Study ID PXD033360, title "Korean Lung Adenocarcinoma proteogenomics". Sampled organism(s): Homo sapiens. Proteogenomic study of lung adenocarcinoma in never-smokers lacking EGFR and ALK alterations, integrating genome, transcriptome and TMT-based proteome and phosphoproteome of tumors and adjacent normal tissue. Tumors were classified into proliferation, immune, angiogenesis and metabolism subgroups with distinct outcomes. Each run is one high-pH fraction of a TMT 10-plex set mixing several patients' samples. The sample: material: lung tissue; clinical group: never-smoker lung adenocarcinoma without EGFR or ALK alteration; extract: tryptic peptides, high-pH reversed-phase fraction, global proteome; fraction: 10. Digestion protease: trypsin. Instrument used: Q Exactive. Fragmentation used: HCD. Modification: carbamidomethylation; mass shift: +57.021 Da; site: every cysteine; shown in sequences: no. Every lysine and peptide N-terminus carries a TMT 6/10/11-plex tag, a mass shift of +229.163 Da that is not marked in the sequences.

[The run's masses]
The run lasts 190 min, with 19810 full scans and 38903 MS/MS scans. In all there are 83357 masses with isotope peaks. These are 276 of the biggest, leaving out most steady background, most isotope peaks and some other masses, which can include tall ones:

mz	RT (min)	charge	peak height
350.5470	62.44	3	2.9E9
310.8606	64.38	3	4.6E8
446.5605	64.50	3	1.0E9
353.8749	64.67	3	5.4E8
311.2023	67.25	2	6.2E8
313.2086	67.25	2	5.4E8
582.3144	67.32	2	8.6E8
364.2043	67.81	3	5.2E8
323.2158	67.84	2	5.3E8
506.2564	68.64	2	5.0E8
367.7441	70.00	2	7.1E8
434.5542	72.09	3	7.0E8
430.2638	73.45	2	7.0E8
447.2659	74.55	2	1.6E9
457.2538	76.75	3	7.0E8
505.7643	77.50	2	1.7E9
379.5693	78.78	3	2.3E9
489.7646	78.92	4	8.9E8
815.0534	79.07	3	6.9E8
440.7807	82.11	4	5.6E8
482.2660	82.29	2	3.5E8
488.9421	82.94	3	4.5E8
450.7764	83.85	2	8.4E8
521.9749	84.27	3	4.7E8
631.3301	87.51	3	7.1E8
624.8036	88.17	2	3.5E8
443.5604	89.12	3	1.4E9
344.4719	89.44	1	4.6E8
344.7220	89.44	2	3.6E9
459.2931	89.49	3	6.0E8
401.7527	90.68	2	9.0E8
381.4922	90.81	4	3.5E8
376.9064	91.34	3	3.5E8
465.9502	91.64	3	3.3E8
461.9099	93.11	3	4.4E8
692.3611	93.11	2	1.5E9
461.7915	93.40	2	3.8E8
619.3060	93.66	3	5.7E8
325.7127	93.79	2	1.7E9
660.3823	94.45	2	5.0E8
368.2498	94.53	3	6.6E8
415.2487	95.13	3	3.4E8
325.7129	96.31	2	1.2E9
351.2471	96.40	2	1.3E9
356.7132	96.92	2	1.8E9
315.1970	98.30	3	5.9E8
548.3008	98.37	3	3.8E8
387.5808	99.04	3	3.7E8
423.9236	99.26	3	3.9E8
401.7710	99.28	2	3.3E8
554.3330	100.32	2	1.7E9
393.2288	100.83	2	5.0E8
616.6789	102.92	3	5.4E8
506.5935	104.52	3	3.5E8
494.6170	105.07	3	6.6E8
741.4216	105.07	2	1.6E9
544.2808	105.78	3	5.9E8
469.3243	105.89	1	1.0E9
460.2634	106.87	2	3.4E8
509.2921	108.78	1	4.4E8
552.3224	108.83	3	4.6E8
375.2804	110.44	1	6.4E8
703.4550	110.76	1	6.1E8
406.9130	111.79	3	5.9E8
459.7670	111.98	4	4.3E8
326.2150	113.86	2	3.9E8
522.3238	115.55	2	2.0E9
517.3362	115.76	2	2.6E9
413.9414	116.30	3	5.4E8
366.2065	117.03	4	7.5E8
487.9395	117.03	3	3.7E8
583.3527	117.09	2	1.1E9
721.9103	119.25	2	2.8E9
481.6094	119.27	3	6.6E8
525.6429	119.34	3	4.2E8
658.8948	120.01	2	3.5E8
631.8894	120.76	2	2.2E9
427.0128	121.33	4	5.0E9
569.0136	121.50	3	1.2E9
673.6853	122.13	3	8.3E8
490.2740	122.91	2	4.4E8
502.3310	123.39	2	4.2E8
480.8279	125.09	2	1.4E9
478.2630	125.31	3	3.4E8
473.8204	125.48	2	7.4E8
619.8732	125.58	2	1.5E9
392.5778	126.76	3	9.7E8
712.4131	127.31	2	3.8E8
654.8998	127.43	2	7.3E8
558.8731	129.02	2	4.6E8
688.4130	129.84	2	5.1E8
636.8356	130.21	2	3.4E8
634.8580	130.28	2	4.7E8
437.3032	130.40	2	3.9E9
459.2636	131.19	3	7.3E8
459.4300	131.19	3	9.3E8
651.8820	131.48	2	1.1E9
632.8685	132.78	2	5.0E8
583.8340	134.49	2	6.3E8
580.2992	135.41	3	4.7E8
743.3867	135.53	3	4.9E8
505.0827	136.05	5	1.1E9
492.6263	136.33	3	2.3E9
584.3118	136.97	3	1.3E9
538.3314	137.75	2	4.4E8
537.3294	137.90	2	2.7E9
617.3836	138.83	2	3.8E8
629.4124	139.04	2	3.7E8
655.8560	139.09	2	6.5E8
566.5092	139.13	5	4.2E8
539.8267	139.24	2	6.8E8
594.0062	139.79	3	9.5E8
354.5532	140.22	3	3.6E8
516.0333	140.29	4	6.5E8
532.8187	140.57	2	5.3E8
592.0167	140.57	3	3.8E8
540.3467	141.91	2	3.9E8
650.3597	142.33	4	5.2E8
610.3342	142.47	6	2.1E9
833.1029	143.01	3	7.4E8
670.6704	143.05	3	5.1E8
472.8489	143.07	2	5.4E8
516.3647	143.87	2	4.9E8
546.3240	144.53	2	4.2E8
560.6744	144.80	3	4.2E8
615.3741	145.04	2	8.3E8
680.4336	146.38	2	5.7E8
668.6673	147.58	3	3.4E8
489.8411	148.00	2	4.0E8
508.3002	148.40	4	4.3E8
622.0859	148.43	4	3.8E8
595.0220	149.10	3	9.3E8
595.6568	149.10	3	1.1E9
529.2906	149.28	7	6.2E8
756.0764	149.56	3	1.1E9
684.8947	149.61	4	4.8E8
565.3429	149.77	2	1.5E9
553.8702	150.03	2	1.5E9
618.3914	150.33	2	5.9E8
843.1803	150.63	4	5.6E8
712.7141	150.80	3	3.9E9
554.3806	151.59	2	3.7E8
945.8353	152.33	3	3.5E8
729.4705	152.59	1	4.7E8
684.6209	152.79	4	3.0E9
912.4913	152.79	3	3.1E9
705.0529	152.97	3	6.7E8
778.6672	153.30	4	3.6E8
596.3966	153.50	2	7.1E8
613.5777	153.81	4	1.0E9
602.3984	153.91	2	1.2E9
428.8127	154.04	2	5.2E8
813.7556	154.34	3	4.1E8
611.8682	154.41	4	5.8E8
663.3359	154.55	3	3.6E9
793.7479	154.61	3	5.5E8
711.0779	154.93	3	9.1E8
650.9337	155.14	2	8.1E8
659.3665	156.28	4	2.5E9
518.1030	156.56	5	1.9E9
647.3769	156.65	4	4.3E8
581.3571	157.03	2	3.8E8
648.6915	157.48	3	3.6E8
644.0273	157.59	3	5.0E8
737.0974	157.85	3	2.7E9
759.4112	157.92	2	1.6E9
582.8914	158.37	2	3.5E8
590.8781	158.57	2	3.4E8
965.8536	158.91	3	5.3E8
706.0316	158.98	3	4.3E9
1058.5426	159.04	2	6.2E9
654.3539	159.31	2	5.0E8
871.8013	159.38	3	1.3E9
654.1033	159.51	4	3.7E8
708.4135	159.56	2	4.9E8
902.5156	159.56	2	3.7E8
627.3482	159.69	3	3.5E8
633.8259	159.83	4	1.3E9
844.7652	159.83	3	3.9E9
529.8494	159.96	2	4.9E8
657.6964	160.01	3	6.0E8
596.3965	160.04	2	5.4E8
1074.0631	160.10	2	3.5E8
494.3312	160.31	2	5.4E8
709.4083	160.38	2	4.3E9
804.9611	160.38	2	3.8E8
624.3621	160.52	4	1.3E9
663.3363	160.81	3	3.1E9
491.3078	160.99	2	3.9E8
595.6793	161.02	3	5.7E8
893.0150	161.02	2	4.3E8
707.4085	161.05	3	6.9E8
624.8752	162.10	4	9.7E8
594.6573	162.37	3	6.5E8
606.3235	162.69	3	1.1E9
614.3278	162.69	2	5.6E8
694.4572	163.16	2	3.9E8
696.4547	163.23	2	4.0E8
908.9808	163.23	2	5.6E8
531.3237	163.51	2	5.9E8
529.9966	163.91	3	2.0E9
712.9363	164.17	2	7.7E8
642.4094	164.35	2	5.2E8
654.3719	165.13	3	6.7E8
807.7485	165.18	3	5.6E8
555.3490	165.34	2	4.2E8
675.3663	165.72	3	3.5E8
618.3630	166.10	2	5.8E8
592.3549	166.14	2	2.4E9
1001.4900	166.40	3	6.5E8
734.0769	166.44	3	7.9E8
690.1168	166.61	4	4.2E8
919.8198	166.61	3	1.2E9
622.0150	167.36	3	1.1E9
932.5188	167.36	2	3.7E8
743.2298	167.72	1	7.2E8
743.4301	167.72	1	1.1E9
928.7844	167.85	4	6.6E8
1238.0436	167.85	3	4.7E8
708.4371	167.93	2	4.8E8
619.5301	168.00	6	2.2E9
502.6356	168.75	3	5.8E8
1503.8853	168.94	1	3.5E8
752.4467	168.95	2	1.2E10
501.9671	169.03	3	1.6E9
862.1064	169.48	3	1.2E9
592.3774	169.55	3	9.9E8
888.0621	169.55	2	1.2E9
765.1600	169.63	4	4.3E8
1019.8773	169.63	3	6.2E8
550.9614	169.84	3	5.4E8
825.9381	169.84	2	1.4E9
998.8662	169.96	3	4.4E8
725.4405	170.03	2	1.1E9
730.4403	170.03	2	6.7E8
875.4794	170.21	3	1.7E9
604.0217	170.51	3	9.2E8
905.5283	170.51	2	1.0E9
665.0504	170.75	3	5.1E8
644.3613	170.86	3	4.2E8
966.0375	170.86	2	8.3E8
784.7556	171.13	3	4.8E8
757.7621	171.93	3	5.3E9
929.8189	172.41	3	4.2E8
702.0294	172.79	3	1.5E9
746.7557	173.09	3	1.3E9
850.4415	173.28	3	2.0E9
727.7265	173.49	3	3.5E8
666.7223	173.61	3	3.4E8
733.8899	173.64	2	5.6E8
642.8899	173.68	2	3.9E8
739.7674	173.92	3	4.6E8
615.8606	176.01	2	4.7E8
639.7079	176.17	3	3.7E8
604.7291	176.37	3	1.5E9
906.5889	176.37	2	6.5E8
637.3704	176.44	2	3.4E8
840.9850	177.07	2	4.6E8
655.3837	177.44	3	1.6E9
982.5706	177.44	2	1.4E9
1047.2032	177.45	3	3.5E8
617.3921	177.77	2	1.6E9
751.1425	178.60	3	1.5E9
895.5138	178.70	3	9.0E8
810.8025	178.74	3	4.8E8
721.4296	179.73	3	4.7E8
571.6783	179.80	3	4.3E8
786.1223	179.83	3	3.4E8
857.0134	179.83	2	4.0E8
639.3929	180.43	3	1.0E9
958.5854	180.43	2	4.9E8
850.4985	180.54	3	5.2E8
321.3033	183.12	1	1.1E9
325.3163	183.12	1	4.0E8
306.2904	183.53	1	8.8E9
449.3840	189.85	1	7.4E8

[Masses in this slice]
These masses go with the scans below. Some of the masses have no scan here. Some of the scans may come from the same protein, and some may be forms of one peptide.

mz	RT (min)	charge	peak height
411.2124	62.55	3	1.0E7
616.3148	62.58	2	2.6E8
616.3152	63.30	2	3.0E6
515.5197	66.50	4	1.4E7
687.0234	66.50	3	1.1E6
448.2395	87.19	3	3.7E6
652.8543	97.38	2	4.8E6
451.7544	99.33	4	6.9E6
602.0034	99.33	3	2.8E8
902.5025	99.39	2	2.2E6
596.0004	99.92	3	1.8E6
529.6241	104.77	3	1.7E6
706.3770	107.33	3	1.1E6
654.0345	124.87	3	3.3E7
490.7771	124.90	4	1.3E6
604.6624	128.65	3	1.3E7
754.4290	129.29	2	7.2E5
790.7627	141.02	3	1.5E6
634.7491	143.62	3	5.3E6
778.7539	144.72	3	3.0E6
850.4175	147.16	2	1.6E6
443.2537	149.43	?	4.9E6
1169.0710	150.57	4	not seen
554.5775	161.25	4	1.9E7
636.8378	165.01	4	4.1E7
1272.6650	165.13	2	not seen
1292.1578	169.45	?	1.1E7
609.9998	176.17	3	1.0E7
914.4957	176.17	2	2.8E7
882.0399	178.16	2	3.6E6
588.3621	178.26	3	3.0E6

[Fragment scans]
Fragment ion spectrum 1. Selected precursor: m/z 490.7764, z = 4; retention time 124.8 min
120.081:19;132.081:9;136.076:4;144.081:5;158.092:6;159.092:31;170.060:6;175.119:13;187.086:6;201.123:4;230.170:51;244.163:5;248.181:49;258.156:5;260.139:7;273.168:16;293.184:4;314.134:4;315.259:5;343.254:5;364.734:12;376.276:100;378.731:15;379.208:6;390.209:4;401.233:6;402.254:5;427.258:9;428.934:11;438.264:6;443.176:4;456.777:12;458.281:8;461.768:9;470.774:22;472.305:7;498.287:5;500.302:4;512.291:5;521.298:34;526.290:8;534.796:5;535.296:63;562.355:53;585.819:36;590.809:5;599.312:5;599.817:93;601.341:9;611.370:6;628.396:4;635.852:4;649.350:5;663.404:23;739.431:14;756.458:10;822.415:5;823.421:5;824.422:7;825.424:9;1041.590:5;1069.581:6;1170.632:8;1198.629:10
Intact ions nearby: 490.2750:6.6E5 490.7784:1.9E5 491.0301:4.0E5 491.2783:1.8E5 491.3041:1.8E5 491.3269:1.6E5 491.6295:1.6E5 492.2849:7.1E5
Labelled peaks:
376.276: y1+
562.355: y2+
663.404: y3+
628.396: b3+
756.458: b4+
378.731: b4++
427.258: b5++
470.774: b6++
1069.581: b7+
535.296: b7++
1198.629: b8+
599.817: b8++
649.350: b9++
273.168: y2-NH3++
498.287: b2-NH3+
611.370: b3-NH3+
739.431: b4-NH3+
461.768: b6-H2O++
526.290: b7-H2O++
590.809: b8-H2O++
1041.590: a7+
1170.632: a8+
201.123: int(VT)
314.134: int(PSE)
443.176: int(PSEE)
159.092: imm W
230.170: whole tag
Hits: {"RELQPSEEVTWK": "99%"}
From: NADH dehydrogenase [ubiquinone] 1 beta subcomplex subunit 1 (NDUFB1, O75438)

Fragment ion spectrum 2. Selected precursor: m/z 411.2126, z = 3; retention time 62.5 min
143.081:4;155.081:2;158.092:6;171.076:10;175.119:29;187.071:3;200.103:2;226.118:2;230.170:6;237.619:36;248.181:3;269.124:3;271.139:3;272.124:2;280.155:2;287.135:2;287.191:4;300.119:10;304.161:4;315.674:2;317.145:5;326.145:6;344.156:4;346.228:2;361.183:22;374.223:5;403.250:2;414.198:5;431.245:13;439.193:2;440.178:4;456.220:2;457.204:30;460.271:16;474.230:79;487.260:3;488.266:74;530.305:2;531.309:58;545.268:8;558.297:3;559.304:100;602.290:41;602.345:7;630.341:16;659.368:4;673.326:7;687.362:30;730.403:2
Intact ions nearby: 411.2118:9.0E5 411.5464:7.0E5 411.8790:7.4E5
Labelled peaks:
175.119: y1+
304.161: y2+
361.183: y3+
474.230: y4+
237.619: y4++
545.268: y5+
602.290: y6+
673.326: y7+
287.191: b1+
374.223: b2+
431.245: b3+
488.266: b4+
559.304: b5+
630.341: b6+
687.362: b7+
158.092: y1-NH3+
287.135: y2-NH3+
344.156: y3-NH3+
456.220: y4-H2O+
457.204: y4-NH3+
346.228: a2+
403.250: a3+
460.271: a4+
531.309: a5+
602.345: a6+
659.368: a7+
143.081: int(AA)
171.076: int(P[+15.9949]G)
187.071: int(GE)
200.103: int(GAA)
271.139: int(AAGA)
300.119: int(P[+15.9949]GE)
230.170: whole tag
Hits: {"GSGGAAGAP[+15.9949]GER": "90%"}
From: Collagen alpha-3(VI) chain (COL6A3, P12111)

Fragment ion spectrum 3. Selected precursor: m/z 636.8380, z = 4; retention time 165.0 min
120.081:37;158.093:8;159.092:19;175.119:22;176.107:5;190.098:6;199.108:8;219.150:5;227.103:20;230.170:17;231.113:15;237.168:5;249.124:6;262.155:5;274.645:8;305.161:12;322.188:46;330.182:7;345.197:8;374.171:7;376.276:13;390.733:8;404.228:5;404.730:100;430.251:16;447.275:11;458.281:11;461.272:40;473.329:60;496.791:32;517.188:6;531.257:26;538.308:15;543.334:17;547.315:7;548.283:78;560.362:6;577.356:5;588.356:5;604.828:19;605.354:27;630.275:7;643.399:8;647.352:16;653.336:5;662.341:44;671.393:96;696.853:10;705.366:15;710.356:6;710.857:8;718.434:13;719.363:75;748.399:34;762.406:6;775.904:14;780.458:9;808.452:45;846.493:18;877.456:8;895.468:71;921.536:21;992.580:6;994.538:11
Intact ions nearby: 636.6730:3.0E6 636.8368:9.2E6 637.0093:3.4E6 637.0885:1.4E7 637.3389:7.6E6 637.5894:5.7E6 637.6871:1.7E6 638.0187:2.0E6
Labelled peaks:
175.119: y1+
322.188: y2+
548.283: y4+
274.645: y4++
647.352: y5+
748.399: y6+
895.468: y7+
994.538: y8+
430.251: b2+
543.334: b3+
671.393: b4+
808.452: b5+
404.730: b5++
921.536: b6+
461.272: b6++
992.580: b7+
496.791: b7++
547.315: b8++
604.828: b9++
662.341: b10++
719.363: b11++
775.904: b12++
158.093: y1-NH3+
305.161: y2-NH3+
531.257: y4-NH3+
877.456: y7-H2O+
538.308: b8-H2O++
653.336: b10-H2O++
710.356: b11-H2O++
710.857: b11-NH3++
643.399: a4+
780.458: a5+
199.108: int(PE-CO)
227.103: int(PE)
231.113: int(FT-H2O)
249.124: int(FT)
374.171: int(PEF)
120.081: imm F
230.170: whole tag
Hits: {"AELQHIATDDNLVFTVPEFR": "99%"}
From: Collagen alpha-3(VI) chain (COL6A3, P12111)

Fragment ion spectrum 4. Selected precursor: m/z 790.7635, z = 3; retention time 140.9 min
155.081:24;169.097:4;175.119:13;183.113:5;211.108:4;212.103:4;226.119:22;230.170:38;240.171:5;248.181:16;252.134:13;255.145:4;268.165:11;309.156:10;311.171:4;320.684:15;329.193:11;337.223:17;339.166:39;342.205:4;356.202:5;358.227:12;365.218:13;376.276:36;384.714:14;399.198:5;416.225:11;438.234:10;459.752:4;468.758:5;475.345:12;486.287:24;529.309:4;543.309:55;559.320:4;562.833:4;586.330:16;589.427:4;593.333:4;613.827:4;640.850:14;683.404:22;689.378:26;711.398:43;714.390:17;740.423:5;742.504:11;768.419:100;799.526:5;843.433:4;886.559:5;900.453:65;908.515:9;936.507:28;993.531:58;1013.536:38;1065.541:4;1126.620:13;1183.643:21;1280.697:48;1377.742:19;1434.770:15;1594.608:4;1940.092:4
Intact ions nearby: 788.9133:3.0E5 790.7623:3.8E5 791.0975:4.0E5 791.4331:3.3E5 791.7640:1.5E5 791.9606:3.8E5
Labelled peaks:
175.119: y1+
329.193: y3+
416.225: y4+
529.309: y5+
586.330: y6+
714.390: y7+
843.433: y8+
900.453: y9+
1013.536: y10+
1126.620: y11+
1183.643: y12+
1280.697: y13+
640.850: y13++
1377.742: y14+
689.378: y14++
1434.770: y15+
358.227: b2+
486.287: b3+
543.309: b4+
711.398: b6+
768.419: b7+
936.507: b9+
993.531: b10+
255.145: y2-NH3+
399.198: y4-NH3+
683.404: a6+
740.423: a7+
908.515: a9+
155.081: int(GP)
169.097: int(PA)
226.119: int(GPA)
252.134: int(GPP)
268.165: int(PGL)
309.156: int(GPPG)
365.218: int(PPGL)
230.170: whole tag
Hits: {"GAQGPAGPAGPPGLIGEQGISGPR": "99%"}
From: Collagen alpha-3(VI) chain (COL6A3, P12111)

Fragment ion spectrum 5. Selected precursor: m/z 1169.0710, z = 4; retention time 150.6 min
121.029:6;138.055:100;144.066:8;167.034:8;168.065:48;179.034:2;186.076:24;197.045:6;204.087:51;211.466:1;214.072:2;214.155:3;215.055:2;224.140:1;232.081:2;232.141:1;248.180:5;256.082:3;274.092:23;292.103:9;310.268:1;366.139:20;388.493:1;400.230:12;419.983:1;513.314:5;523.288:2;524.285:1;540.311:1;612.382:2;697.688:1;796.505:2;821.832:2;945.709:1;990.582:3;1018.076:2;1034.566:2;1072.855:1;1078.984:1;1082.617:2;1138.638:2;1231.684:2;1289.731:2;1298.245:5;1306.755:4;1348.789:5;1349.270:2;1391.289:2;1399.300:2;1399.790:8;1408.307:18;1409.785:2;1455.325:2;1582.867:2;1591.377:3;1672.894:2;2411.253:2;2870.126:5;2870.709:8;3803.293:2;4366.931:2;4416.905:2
Labelled peaks:
232.141: y2+
400.230: y4+
513.314: y5+
612.382: y6+
796.505: y8+
990.582: y10+
138.055: HexNAc fragment
144.066: HexNAc fragment
168.065: HexNAc-2H2O
186.076: HexNAc-H2O
204.087: HexNAc
366.139: HexHexNAc
1306.755: Y0++
1408.307: Y1++
1582.867: Y2+Fuc++
Hits: {"QLINALQINNTAVGHALVLPAGR carrying about 2061 Da of N-glycan of unsettled composition": "90%"}
From: Collagen alpha-3(VI) chain (COL6A3, P12111)

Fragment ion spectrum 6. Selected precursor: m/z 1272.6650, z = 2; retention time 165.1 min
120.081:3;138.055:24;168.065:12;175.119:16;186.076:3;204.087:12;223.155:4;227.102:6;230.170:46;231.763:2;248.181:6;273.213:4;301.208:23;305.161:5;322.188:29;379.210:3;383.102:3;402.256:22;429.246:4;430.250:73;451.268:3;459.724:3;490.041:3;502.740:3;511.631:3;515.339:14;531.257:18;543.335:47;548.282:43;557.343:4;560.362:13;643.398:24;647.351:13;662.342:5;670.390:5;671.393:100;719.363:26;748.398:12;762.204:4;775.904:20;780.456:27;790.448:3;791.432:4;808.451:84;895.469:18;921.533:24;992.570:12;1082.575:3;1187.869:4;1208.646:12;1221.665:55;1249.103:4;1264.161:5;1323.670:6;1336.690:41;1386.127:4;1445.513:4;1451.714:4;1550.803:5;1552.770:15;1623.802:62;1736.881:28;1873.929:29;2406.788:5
The same neutral mass as scan 3, in a different charge state and at about the same time. Recurring here: scan 3's b11++, b12++, y1+, y2+, y4+, y5+, y6+ and y7+.
Labelled peaks:
175.119: y1+
322.188: y2+
548.282: y4+
647.351: y5+
748.398: y6+
895.469: y7+
1221.665: y10+
1336.690: y11+
1451.714: y12+
1552.770: y13+
1623.802: y14+
1736.881: y15+
1873.929: y16+
301.208: b1+
430.250: b2+
543.335: b3+
671.393: b4+
808.451: b5+
921.533: b6+
992.570: b7+
1208.646: b9+
1323.670: b10+
662.342: b10++
719.363: b11++
1550.803: b12+
775.904: b12++
305.161: y2-NH3+
531.257: y4-NH3+
790.448: b5-H2O+
791.432: b5-NH3+
273.213: a1+
402.256: a2+
515.339: a3+
643.398: a4+
780.456: a5+
1264.161: parent-NH3++
227.102: int(PE)
379.210: int(LQH)
120.081: imm F
230.170: whole tag
Hits: {"AELQHIATDDNLVFTVPEFR": "99%"}
From: Collagen alpha-3(VI) chain (COL6A3, P12111)

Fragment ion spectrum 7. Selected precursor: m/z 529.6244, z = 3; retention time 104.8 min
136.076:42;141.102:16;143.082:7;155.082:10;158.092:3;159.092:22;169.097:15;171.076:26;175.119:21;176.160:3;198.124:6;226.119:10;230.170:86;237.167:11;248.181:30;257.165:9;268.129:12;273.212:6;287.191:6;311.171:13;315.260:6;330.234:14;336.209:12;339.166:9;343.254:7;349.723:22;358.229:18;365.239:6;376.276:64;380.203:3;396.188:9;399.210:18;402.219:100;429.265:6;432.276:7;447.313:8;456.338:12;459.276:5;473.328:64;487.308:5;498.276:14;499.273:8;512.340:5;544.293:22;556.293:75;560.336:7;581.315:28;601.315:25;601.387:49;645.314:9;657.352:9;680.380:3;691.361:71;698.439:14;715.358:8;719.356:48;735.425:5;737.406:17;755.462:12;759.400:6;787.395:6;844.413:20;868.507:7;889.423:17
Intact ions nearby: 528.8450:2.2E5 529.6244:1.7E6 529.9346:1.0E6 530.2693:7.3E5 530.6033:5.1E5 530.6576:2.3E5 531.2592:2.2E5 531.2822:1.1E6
Labelled peaks:
376.276: y1+
473.328: y2+
237.167: y2++
601.387: y4+
698.439: y5+
349.723: y5++
755.462: y6+
868.507: y7+
287.191: b1+
402.219: b2+
499.273: b3+
556.293: b4+
719.356: b5+
889.423: b7+
512.340: y3-H2O+
257.165: y3-NH3++
691.361: a5+
141.102: int(PA-CO)
143.082: int(P[+15.9949]G-CO)
155.082: int(PG)
169.097: int(PA)
171.076: int(P[+15.9949]G)
226.119: int(GPA)
268.129: int(P[+15.9949]GP)
339.166: int(P[+15.9949]GPA)
396.188: int(P[+15.9949]GPAG)
136.076: imm Y
230.170: whole tag
Hits: {"GDPGYP[+15.9949]GPAGPK": "90%"}
From: Collagen alpha-3(VI) chain (COL6A3, P12111)

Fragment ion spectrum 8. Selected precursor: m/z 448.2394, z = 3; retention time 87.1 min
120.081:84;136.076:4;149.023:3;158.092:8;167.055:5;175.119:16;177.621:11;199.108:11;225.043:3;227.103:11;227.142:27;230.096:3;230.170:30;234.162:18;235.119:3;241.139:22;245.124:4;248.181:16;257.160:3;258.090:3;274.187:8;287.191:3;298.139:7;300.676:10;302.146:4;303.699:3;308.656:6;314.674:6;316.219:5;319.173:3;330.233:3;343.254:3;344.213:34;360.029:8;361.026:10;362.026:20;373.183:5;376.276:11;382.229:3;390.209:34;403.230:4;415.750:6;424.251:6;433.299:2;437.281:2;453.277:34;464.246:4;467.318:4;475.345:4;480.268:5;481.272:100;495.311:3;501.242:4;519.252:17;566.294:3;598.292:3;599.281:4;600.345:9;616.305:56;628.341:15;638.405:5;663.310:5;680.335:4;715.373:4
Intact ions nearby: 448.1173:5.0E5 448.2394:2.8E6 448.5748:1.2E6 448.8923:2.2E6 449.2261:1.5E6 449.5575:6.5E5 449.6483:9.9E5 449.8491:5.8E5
Labelled peaks:
175.119: y1+
319.173: y3+
390.209: y4+
519.252: y5+
616.305: y6+
308.656: y6++
715.373: y7+
344.213: b1+
481.272: b2+
241.139: b2++
628.341: b3+
314.674: b3++
158.092: y1-NH3+
245.124: y2-NH3+
302.146: y3-NH3+
373.183: y4-NH3+
501.242: y5-H2O+
598.292: y6-H2O+
599.281: y6-NH3+
464.246: b2-NH3+
316.219: a1+
453.277: a2+
600.345: a3+
199.108: int(PE-CO)
227.103: int(PE)
298.139: int(PEA)
120.081: imm F
230.170: whole tag
Hits: {"NHFVPEAGSR": "99%"}
From: Collagen alpha-3(VI) chain (COL6A3, P12111)

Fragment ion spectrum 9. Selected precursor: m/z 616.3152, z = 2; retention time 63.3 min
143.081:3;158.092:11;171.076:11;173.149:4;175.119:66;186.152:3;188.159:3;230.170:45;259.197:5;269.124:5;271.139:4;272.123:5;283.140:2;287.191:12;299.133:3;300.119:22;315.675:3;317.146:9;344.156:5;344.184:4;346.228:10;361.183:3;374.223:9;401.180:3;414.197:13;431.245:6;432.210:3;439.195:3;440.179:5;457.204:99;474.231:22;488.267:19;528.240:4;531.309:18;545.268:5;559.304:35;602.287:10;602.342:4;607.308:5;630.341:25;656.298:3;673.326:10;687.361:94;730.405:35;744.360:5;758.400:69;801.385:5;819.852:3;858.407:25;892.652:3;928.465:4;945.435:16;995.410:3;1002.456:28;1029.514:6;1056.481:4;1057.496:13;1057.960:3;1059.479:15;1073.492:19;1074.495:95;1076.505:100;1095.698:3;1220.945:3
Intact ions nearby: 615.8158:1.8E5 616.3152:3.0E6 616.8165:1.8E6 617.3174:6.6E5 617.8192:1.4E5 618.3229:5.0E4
The same neutral mass as scan 2, at another charge. Recurring here: scan 2's b6+, b7+, y1+, y3+, y4+, y5+, y6+ and y7+.
Labelled peaks:
175.119: y1+
361.183: y3+
474.231: y4+
545.268: y5+
602.287: y6+
673.326: y7+
744.360: y8+
801.385: y9+
858.407: y10+
945.435: y11+
287.191: b1+
374.223: b2+
431.245: b3+
488.267: b4+
559.304: b5+
630.341: b6+
687.361: b7+
758.400: b8+
928.465: b10+
158.092: y1-NH3+
344.156: y3-NH3+
457.204: y4-NH3+
528.240: y5-NH3+
656.298: y7-NH3+
259.197: a1+
346.228: a2+
531.309: a5+
602.342: a6+
730.405: a8+
607.308: parent-H2O++
143.081: int(AA)
171.076: int(P[+15.9949]G)
271.139: int(AAGA)
299.133: int(GAP[+15.9949]G)
300.119: int(P[+15.9949]GE)
230.170: whole tag
Hits: {"GSGGAAGAP[+15.9949]GER": "90%"}
From: Collagen alpha-3(VI) chain (COL6A3, P12111)

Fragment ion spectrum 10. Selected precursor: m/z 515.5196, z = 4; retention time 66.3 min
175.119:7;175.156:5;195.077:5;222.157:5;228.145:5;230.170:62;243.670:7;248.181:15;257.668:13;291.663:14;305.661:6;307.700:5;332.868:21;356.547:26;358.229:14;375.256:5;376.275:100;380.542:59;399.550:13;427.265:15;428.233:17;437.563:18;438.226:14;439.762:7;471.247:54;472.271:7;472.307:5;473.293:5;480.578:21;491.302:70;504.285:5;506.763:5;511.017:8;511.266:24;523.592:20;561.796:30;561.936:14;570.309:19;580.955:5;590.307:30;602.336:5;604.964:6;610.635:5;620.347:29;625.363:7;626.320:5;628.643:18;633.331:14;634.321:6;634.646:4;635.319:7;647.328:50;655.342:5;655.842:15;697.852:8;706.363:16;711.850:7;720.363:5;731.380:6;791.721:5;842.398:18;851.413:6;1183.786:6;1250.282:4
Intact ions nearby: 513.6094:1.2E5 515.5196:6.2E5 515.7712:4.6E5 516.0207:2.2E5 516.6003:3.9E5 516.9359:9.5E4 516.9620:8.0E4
Labelled peaks:
376.275: y1+
491.302: y2+
620.347: y3+
358.229: b1+
257.668: b2++
570.309: b7++
380.542: b7+++
399.550: b8+++
655.842: b9++
437.563: b9+++
720.363: b10++
480.578: b10+++
523.592: b11+++
842.398: b12++
561.936: b12+++
473.293: y2-H2O+
602.336: y3-H2O+
731.380: y4-H2O+
625.363: b3-NH3+
439.762: b5-NH3++
504.285: b6-NH3++
561.796: b7-NH3++
590.307: b8-NH3++
647.328: b9-NH3++
711.850: b10-NH3++
511.017: parent-H2O++++
511.266: parent-NH3++++
230.170: whole tag
Hits: {"QRQPREDGNEEDK": "99%"}
From: Y-box-binding protein 1 (YBX1, P67809)

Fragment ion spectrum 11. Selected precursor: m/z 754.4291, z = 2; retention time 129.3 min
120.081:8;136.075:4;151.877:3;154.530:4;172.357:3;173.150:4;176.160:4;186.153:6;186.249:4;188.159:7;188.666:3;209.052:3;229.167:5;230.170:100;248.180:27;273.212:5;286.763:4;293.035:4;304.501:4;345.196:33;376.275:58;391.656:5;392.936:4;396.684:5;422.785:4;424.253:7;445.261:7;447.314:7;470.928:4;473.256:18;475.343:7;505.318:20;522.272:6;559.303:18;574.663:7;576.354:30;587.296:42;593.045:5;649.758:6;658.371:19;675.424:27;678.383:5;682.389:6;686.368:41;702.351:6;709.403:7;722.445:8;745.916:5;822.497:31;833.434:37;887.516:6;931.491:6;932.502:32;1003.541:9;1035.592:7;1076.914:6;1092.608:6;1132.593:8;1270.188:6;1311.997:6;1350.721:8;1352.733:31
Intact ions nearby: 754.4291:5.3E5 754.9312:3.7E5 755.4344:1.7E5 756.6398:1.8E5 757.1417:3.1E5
Labelled peaks:
376.275: y1+
505.318: y2+
576.354: y3+
675.424: y4+
822.497: y5+
345.196: b1+
473.256: b2+
587.296: b3+
686.368: b4+
833.434: b5+
932.502: b6+
1003.541: b7+
1132.593: b8+
445.261: a2+
559.303: a3+
658.371: a4+
745.916: parent-NH3++
120.081: imm F
230.170: whole tag
Hits: {"DQNVFVAQ[+0.9840]K": "99%"}
From: Collagen alpha-3(VI) chain (COL6A3, P12111)

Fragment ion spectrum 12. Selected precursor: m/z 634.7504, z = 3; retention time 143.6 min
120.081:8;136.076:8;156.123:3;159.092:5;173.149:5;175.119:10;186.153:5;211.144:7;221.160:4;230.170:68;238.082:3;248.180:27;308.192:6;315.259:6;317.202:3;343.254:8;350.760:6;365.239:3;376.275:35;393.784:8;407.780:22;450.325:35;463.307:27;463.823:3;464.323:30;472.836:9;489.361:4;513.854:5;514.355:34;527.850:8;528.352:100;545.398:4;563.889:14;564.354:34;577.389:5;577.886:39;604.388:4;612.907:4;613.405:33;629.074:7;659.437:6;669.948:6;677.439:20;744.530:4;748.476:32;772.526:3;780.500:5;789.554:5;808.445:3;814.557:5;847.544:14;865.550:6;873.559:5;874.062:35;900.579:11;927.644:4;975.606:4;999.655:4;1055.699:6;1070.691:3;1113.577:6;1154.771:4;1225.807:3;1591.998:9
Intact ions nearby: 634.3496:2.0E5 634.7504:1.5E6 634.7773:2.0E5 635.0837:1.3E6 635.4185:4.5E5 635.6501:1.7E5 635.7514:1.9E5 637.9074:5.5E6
Labelled peaks:
376.275: y1+
463.307: y2+
564.354: y3+
677.439: y4+
748.476: y5+
847.544: y6+
975.606: y7+
780.500: y10++
343.254: b1+
350.760: b2++
814.557: b3+
407.780: b3++
927.644: b4+
464.323: b4++
1055.699: b5+
528.352: b5++
1154.771: b6+
577.886: b6++
1225.807: b7+
613.405: b7++
669.948: b8++
315.259: a1+
629.074: parent-NH3+++
230.170: whole tag
Hits: {"IKNLQVALTSK": "99%"}
From: Collagen alpha-3(VI) chain (COL6A3, P12111)

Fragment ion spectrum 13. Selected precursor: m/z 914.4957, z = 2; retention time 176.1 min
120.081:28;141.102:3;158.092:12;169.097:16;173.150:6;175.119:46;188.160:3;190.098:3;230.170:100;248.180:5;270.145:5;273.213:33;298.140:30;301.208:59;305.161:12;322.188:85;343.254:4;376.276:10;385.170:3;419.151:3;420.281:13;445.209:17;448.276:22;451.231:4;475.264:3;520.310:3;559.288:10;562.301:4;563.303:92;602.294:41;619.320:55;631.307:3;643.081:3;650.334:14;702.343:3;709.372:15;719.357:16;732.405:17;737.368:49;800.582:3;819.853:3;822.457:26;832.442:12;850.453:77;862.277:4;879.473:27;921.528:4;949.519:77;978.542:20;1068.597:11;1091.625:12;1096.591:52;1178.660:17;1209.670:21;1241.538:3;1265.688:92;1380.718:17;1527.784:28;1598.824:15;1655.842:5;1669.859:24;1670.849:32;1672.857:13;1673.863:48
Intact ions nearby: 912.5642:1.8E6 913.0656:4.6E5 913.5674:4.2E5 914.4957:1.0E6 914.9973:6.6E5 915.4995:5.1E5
Labelled peaks:
175.119: y1+
322.188: y2+
451.231: y3+
619.320: y5+
732.405: y6+
879.473: y7+
978.542: y8+
1091.625: y9+
1178.660: y10+
1265.688: y11+
1380.718: y12+
1527.784: y13+
301.208: b1+
448.276: b2+
563.303: b3+
650.334: b4+
737.368: b5+
850.453: b6+
949.519: b7+
1096.591: b8+
1209.670: b9+
158.092: y1-NH3+
305.161: y2-NH3+
602.294: y5-NH3+
719.357: b5-H2O+
832.442: b6-H2O+
273.213: a1+
420.281: a2+
709.372: a5+
822.457: a6+
921.528: a7+
1068.597: a8+
141.102: int(PA-CO)
169.097: int(PA)
298.140: int(PAE)
445.209: int(PAEF)
120.081: imm F
230.170: whole tag
Hits: {"AFDSSLVFIPAEFR": "99%"}
From: Collagen alpha-3(VI) chain (COL6A3, P12111)

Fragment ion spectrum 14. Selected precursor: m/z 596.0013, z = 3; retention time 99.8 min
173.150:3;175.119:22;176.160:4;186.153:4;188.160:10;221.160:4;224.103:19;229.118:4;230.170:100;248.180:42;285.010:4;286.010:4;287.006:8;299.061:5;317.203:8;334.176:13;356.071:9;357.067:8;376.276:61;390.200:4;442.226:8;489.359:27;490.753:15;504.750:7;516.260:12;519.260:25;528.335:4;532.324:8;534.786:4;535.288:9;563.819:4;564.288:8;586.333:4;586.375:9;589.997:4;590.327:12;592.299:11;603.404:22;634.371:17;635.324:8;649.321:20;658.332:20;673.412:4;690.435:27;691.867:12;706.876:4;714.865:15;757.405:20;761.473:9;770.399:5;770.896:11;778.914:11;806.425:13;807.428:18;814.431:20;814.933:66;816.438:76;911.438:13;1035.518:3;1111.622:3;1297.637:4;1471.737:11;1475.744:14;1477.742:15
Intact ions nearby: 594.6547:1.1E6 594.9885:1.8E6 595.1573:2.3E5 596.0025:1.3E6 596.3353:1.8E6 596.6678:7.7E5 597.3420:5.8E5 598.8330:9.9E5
Labelled peaks:
376.276: y1+
489.359: y2+
603.404: y3+
690.435: y4+
761.473: y5+
1111.622: y9+
634.371: y10++
317.203: b1+
519.260: b3+
592.299: b10++
1297.637: b11+
649.321: b11++
586.375: y3-NH3+
673.412: y4-NH3+
658.332: b4-NH3+
757.405: b5-NH3+
911.438: b7-NH3+
504.750: b8-NH3++
589.997: parent-H2O+++
590.327: parent-NH3+++
230.170: whole tag
Hits: {"SSDRVD[-18.0106]GPASNLK": "85%"}
From: Collagen alpha-3(VI) chain (COL6A3, P12111)

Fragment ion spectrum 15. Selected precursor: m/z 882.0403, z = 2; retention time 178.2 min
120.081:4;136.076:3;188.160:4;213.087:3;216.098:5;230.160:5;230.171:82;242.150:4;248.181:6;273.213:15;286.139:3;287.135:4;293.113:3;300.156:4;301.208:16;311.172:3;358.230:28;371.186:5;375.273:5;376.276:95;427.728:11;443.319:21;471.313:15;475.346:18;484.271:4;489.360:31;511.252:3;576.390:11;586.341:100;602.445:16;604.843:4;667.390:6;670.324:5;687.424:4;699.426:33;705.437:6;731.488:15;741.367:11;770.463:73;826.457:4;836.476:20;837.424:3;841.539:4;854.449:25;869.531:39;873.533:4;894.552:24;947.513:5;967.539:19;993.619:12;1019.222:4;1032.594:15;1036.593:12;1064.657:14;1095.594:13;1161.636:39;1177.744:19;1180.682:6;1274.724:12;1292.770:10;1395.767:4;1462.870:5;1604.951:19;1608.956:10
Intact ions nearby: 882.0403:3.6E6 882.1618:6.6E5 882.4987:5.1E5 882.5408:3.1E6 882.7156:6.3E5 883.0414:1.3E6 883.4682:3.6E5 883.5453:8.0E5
Labelled peaks:
376.276: y1+
489.360: y2+
602.445: y3+
731.488: y4+
894.552: y5+
993.619: y6+
1064.657: y7+
1177.744: y8+
1292.770: y9+
1462.870: y11+
301.208: b1+
358.230: b2+
471.313: b3+
586.341: b4+
699.426: b5+
770.463: b6+
869.531: b7+
1032.594: b8+
1161.636: b9+
1274.724: b10+
273.213: a1+
443.319: a3+
841.539: a7+
873.533: parent-NH3++
286.139: int(GID)
293.113: int(YE)
300.156: int(DLA)
136.076: imm Y
230.171: whole tag
Hits: {"AGIDLAVYELLK": "99%"}
From: Mitochondrial adenyl nucleotide antiporter SLC25A24 (SLC25A24, Q6NUK1)

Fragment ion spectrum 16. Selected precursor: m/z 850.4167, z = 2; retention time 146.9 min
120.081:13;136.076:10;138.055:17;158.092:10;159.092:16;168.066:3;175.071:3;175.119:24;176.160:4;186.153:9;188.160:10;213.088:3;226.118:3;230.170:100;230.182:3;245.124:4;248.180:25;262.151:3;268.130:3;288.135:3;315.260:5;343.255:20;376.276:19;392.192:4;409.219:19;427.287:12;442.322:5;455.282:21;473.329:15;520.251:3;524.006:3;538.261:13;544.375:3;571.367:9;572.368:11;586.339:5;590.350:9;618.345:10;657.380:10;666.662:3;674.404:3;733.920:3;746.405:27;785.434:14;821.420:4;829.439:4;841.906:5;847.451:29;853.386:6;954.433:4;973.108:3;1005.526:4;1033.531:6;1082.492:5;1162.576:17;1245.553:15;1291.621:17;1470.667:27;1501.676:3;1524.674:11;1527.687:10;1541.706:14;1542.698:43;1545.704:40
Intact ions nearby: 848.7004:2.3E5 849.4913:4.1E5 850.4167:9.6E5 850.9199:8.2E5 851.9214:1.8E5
Labelled peaks:
175.119: y1+
262.151: y2+
409.219: y3+
538.261: y4+
853.386: y6+
954.433: y7+
1082.492: y8+
1245.553: y9+
455.282: b2+
618.345: b3+
746.405: b4+
847.451: b5+
1033.531: b6+
1162.576: b7+
1291.621: b8+
158.092: y1-NH3+
245.124: y2-NH3+
392.192: y3-NH3+
520.251: y4-H2O+
829.439: b5-H2O+
427.287: a2+
590.350: a3+
841.906: parent-NH3++
120.081: imm F
136.076: imm Y
159.092: imm W
230.170: whole tag
Hits: {"PQYQTWEEFSR": "99%"}
From: Signal recognition particle 9 kDa protein (SRP9, P49458)

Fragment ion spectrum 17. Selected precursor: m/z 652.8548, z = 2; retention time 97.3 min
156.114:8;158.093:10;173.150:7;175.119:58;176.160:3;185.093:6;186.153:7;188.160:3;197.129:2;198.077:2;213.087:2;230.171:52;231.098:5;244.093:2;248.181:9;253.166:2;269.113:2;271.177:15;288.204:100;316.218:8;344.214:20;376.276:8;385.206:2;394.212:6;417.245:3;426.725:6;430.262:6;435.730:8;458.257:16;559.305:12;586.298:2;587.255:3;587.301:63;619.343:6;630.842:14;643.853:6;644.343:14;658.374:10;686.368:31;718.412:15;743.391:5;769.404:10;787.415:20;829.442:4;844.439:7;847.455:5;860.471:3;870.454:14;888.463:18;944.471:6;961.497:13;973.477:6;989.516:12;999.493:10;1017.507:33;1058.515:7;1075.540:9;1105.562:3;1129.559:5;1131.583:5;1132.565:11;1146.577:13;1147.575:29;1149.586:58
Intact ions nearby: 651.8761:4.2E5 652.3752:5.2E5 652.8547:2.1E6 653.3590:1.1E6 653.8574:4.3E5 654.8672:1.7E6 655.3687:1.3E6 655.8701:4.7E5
Labelled peaks:
175.119: y1+
288.204: y2+
417.245: y3+
619.343: y5+
718.412: y6+
847.455: y7+
961.497: y8+
344.214: b1+
458.257: b2+
587.301: b3+
686.368: b4+
787.415: b5+
888.463: b6+
1017.507: b7+
158.093: y1-NH3+
271.177: y2-NH3+
829.442: y7-H2O+
944.471: y8-NH3+
769.404: b5-H2O+
870.454: b6-H2O+
999.493: b7-H2O+
316.218: a1+
430.262: a2+
559.305: a3+
658.374: a4+
860.471: a6+
989.516: a7+
643.853: parent-H2O++
644.343: parent-NH3++
213.087: int(TE-H2O)
231.098: int(TE)
244.093: int(NE)
230.171: whole tag
Hits: {"NNEVTTEIR": "99%"}
From: Collagen alpha-3(VI) chain (COL6A3, P12111)

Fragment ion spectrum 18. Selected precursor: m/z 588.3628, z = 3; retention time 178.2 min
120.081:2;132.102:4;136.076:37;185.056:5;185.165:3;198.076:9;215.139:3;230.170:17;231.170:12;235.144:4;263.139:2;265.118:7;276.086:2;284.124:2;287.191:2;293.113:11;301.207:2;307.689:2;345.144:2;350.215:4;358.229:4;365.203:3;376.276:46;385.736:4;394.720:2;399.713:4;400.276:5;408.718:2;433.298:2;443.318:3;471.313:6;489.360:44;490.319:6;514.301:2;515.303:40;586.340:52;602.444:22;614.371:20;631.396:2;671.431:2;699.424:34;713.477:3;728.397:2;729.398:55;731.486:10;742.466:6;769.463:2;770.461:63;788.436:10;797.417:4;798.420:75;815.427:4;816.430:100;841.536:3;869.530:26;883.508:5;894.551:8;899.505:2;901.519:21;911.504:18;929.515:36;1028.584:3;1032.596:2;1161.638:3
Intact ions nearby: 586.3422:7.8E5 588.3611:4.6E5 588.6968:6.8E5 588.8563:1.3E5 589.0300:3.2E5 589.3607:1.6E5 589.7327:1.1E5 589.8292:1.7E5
Same neutral mass as scan 15, at another charge and at about the same time. Shared peaks include scan 15's b7+, b8+, b9+, y1+, y2+, y3+, y4+ and y5+.
Labelled peaks:
376.276: y1+
489.360: y2+
602.444: y3+
731.486: y4+
894.551: y5+
301.207: b1+
358.229: b2+
471.313: b3+
586.340: b4+
699.424: b5+
770.461: b6+
869.530: b7+
1032.596: b8+
1161.638: b9+
713.477: y4-H2O+
443.318: a3+
671.431: a5+
742.466: a6+
841.536: a7+
235.144: int(VY-CO)
263.139: int(VY)
265.118: int(YE-CO)
293.113: int(YE)
136.076: imm Y
230.170: whole tag
Hits: {"AGIDLAVYELLK": "99%"}
From: Mitochondrial adenyl nucleotide antiporter SLC25A24 (SLC25A24, Q6NUK1)

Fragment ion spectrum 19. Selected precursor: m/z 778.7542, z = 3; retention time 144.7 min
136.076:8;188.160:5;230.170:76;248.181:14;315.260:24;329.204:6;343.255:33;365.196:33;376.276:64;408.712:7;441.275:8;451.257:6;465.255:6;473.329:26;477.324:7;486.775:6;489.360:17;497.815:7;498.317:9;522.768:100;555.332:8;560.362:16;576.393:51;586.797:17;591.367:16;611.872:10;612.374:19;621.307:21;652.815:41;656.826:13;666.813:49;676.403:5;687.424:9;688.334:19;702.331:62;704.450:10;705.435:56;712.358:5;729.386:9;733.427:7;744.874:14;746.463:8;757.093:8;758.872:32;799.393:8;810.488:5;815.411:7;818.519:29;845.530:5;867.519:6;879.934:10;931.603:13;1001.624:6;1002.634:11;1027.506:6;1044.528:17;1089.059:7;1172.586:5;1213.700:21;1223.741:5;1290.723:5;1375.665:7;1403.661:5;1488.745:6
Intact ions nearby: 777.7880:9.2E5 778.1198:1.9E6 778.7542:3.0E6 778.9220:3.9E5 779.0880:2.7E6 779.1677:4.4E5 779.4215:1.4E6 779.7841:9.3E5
Labelled peaks:
376.276: y1+
489.360: y2+
576.393: y3+
705.435: y4+
818.519: y5+
931.603: y6+
1002.634: y7+
1290.723: y9+
729.386: b5+
365.196: b5++
408.712: b6++
465.255: b7++
1044.528: b8+
522.768: b8++
1172.586: b9+
586.797: b9++
666.813: b10++
1403.661: b11+
702.331: b11++
758.872: b12++
815.411: b13++
879.934: b14++
687.424: y4-H2O+
712.358: b5-NH3+
799.393: b6-NH3+
1027.506: b8-NH3+
1375.665: a11+
230.170: whole tag
Hits: {"GNRGDSIDQCALIQ[+0.9840]SIK": "99%"}
From: Collagen alpha-3(VI) chain (COL6A3, P12111)

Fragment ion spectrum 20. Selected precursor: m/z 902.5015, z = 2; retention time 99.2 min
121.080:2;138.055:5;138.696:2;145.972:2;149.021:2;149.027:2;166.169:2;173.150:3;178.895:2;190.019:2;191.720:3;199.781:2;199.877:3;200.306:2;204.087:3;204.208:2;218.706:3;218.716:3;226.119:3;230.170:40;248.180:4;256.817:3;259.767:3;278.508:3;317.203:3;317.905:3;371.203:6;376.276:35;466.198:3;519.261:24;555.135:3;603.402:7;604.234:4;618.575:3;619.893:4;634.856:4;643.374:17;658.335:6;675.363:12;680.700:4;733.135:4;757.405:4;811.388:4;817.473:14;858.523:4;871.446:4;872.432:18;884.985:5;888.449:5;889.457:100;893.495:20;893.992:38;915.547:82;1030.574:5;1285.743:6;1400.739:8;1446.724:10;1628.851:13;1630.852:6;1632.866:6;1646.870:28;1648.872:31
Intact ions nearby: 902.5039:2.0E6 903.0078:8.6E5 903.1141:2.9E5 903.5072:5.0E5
Compared with scan 14, this peptide measures about 18.01 Da heavier. Shared peaks include scan 14's b1+, b3+, y1+ and y3+. Moved by the same mass, divided by the ion's charge: that scan's y10++ to 643.374.
Labelled peaks:
376.276: y1+
603.402: y3+
858.523: y6+
915.547: y7+
1030.574: y8+
1285.743: y10+
643.374: y10++
317.203: b1+
519.261: b3+
675.363: b4+
889.457: b6+
634.856: y10-NH3++
757.405: b5-NH3+
871.446: b6-H2O+
872.432: b6-NH3+
893.495: parent-H2O++
893.992: parent-NH3++
226.119: int(GPA)
371.203: int(DRV)
230.170: whole tag
Hits: {"SSDRVDGPASNLK": "99%"}
From: Collagen alpha-3(VI) chain (COL6A3, P12111)

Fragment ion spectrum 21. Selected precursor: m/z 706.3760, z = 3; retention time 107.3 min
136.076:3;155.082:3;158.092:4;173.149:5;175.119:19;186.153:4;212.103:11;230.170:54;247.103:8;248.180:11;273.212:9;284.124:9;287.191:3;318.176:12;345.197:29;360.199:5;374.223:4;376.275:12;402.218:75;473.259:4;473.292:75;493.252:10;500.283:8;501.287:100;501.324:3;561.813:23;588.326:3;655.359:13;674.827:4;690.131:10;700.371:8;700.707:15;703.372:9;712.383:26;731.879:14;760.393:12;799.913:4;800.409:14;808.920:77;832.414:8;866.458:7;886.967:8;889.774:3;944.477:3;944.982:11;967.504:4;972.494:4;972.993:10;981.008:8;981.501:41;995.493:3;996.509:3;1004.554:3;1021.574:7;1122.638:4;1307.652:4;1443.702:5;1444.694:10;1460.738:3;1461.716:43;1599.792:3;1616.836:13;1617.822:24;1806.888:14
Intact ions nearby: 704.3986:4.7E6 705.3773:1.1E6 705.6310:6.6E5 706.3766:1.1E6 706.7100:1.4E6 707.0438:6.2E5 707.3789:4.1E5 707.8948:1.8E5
Labelled peaks:
175.119: y1+
493.252: y5+
1021.574: y8+
561.813: y9++
703.372: y12++
731.879: y13++
760.393: y14++
1616.836: y15+
808.920: y15++
886.967: y17++
345.197: b1+
402.218: b2+
501.287: b3+
655.359: b5+
712.383: b6+
866.458: b8+
995.493: b9+
158.092: y1-NH3+
1004.554: y8-NH3+
799.913: y15-H2O++
800.409: y15-NH3++
374.223: a2+
473.292: a3+
967.504: a9+
700.371: parent-H2O+++
700.707: parent-NH3+++
155.082: int(PG)
212.103: int(PGG)
284.124: int(PGE)
230.170: whole tag
Hits: {"DGVPGGPGETGKNGGFGR": "99%"}
From: Collagen alpha-3(VI) chain (COL6A3, P12111)

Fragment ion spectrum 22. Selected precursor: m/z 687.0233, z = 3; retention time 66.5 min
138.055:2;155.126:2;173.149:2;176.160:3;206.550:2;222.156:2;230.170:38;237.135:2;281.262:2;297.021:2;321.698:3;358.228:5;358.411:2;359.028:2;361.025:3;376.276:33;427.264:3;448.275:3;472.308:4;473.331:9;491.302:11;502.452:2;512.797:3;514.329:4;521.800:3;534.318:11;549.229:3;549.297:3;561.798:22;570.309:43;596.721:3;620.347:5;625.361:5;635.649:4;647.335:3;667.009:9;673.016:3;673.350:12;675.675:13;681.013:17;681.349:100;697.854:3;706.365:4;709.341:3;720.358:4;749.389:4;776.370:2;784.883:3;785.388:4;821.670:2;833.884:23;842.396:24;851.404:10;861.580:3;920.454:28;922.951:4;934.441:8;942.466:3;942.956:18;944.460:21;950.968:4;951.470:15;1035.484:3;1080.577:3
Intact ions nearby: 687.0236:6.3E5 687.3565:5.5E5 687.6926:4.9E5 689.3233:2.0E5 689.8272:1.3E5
Same neutral mass as scan 10, at another charge and at about the same time. Shared peaks include scan 10's b1+, b7++, b10++, b12++, y1+, y2+ and y3+.
Labelled peaks:
376.276: y1+
491.302: y2+
620.347: y3+
749.389: y4+
920.454: y6+
1035.484: y7+
709.341: y10++
358.228: b1+
514.329: b2+
321.698: b3++
448.275: b5++
512.797: b6++
570.309: b7++
720.358: b10++
784.883: b11++
842.396: b12++
625.361: b3-NH3+
561.798: b7-NH3++
647.335: b9-NH3++
776.370: b11-NH3++
833.884: b12-NH3++
681.013: parent-H2O+++
681.349: parent-NH3+++
230.170: whole tag
785.388: b11++ isotope
Hits: {"QRQPREDGNEEDK": "99%"}
From: Y-box-binding protein 1 (YBX1, P67809)

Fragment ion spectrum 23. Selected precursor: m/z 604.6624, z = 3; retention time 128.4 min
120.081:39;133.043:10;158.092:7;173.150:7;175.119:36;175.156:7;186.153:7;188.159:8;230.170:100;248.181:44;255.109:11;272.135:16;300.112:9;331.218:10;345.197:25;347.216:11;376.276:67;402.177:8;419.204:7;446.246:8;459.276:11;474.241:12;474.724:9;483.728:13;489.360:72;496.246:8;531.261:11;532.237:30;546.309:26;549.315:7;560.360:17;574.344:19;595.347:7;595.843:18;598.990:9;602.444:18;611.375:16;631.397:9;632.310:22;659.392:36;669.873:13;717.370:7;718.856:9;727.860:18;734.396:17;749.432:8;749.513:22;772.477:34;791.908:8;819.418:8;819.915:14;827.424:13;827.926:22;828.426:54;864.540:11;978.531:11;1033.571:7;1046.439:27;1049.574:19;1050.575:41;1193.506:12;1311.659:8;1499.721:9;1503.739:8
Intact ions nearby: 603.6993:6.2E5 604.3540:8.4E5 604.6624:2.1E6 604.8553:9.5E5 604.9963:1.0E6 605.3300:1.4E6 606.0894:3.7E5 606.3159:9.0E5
Labelled peaks:
376.276: y1+
489.360: y2+
602.444: y3+
749.513: y4+
864.540: y5+
669.873: y9++
734.396: y10++
345.197: b1+
474.241: b2+
531.261: b3+
632.310: b4+
474.724: b6++
532.237: b7++
718.856: b10++
1046.439: b7-NH3+
1193.506: b8-NH3+
446.246: a2+
598.990: parent-NH3+++
419.204: int(RDF)
120.081: imm F
133.043: imm C(cam)
230.170: whole tag
Hits: {"DEGTCRDFILK": "99%"}
From: Collagen alpha-3(VI) chain (COL6A3, P12111)

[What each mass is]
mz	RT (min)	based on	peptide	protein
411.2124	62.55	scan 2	GSGGAAGAP[+15.9949]GER	COL6A3
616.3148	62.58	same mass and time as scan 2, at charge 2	GSGGAAGAP[+15.9949]GER	COL6A3
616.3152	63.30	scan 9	GSGGAAGAP[+15.9949]GER	COL6A3
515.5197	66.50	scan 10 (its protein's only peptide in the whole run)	QRQPREDGNEEDK	YBX1 (rests on one peptide)
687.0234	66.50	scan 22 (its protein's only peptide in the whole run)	QRQPREDGNEEDK	YBX1 (rests on one peptide)
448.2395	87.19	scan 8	NHFVPEAGSR	COL6A3
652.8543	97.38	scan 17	NNEVTTEIR	COL6A3
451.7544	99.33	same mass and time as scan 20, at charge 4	SSDRVDGPASNLK	COL6A3
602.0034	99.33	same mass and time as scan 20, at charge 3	SSDRVDGPASNLK	COL6A3
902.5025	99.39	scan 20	SSDRVDGPASNLK	COL6A3
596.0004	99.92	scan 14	SSDRVD[-18.0106]GPASNLK	COL6A3
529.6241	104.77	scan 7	GDPGYP[+15.9949]GPAGPK	COL6A3
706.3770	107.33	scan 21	DGVPGGPGETGKNGGFGR	COL6A3
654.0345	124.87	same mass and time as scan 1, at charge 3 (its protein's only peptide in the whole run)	RELQPSEEVTWK	NDUFB1 (rests on one peptide)
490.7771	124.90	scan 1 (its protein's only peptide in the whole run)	RELQPSEEVTWK	NDUFB1 (rests on one peptide)
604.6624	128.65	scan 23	DEGTCRDFILK	COL6A3
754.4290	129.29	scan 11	DQNVFVAQ[+0.9840]K	COL6A3
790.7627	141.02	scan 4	GAQGPAGPAGPPGLIGEQGISGPR	COL6A3
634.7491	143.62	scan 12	IKNLQVALTSK	COL6A3
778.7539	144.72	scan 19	GNRGDSIDQCALIQ[+0.9840]SIK	COL6A3
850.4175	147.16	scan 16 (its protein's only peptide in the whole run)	PQYQTWEEFSR	SRP9 (rests on one peptide)
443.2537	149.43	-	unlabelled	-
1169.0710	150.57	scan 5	QLINALQINNTAVGHALVLPAGR, glycosylated (about 2061 Da of glycan, composition uncertain)	COL6A3
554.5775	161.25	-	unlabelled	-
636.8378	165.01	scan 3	AELQHIATDDNLVFTVPEFR	COL6A3
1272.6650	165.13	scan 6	AELQHIATDDNLVFTVPEFR	COL6A3
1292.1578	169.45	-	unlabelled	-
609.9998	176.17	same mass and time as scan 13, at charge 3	AFDSSLVFIPAEFR	COL6A3
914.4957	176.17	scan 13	AFDSSLVFIPAEFR	COL6A3
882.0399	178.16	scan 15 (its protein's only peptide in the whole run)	AGIDLAVYELLK	SLC25A24 (rests on one peptide)
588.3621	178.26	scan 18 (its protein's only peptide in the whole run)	AGIDLAVYELLK	SLC25A24 (rests on one peptide)

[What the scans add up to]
- Scans 2, 3, 4, 5, 6, 7, 8, 9, 11, 12, 13, 14, 17, 19, 20, 21 and 23: 14 peptides of Collagen alpha-3(VI) chain (COL6A3, P12111). These scans cover residues 387-406, 596-609, 952-964, 1729-1738, 1848-1856, 2185-2202, 2228-2263, 2356-2384, 2451-2459, 2473-2483, 2550-2572 and 3117-3127 of its 3177 residues.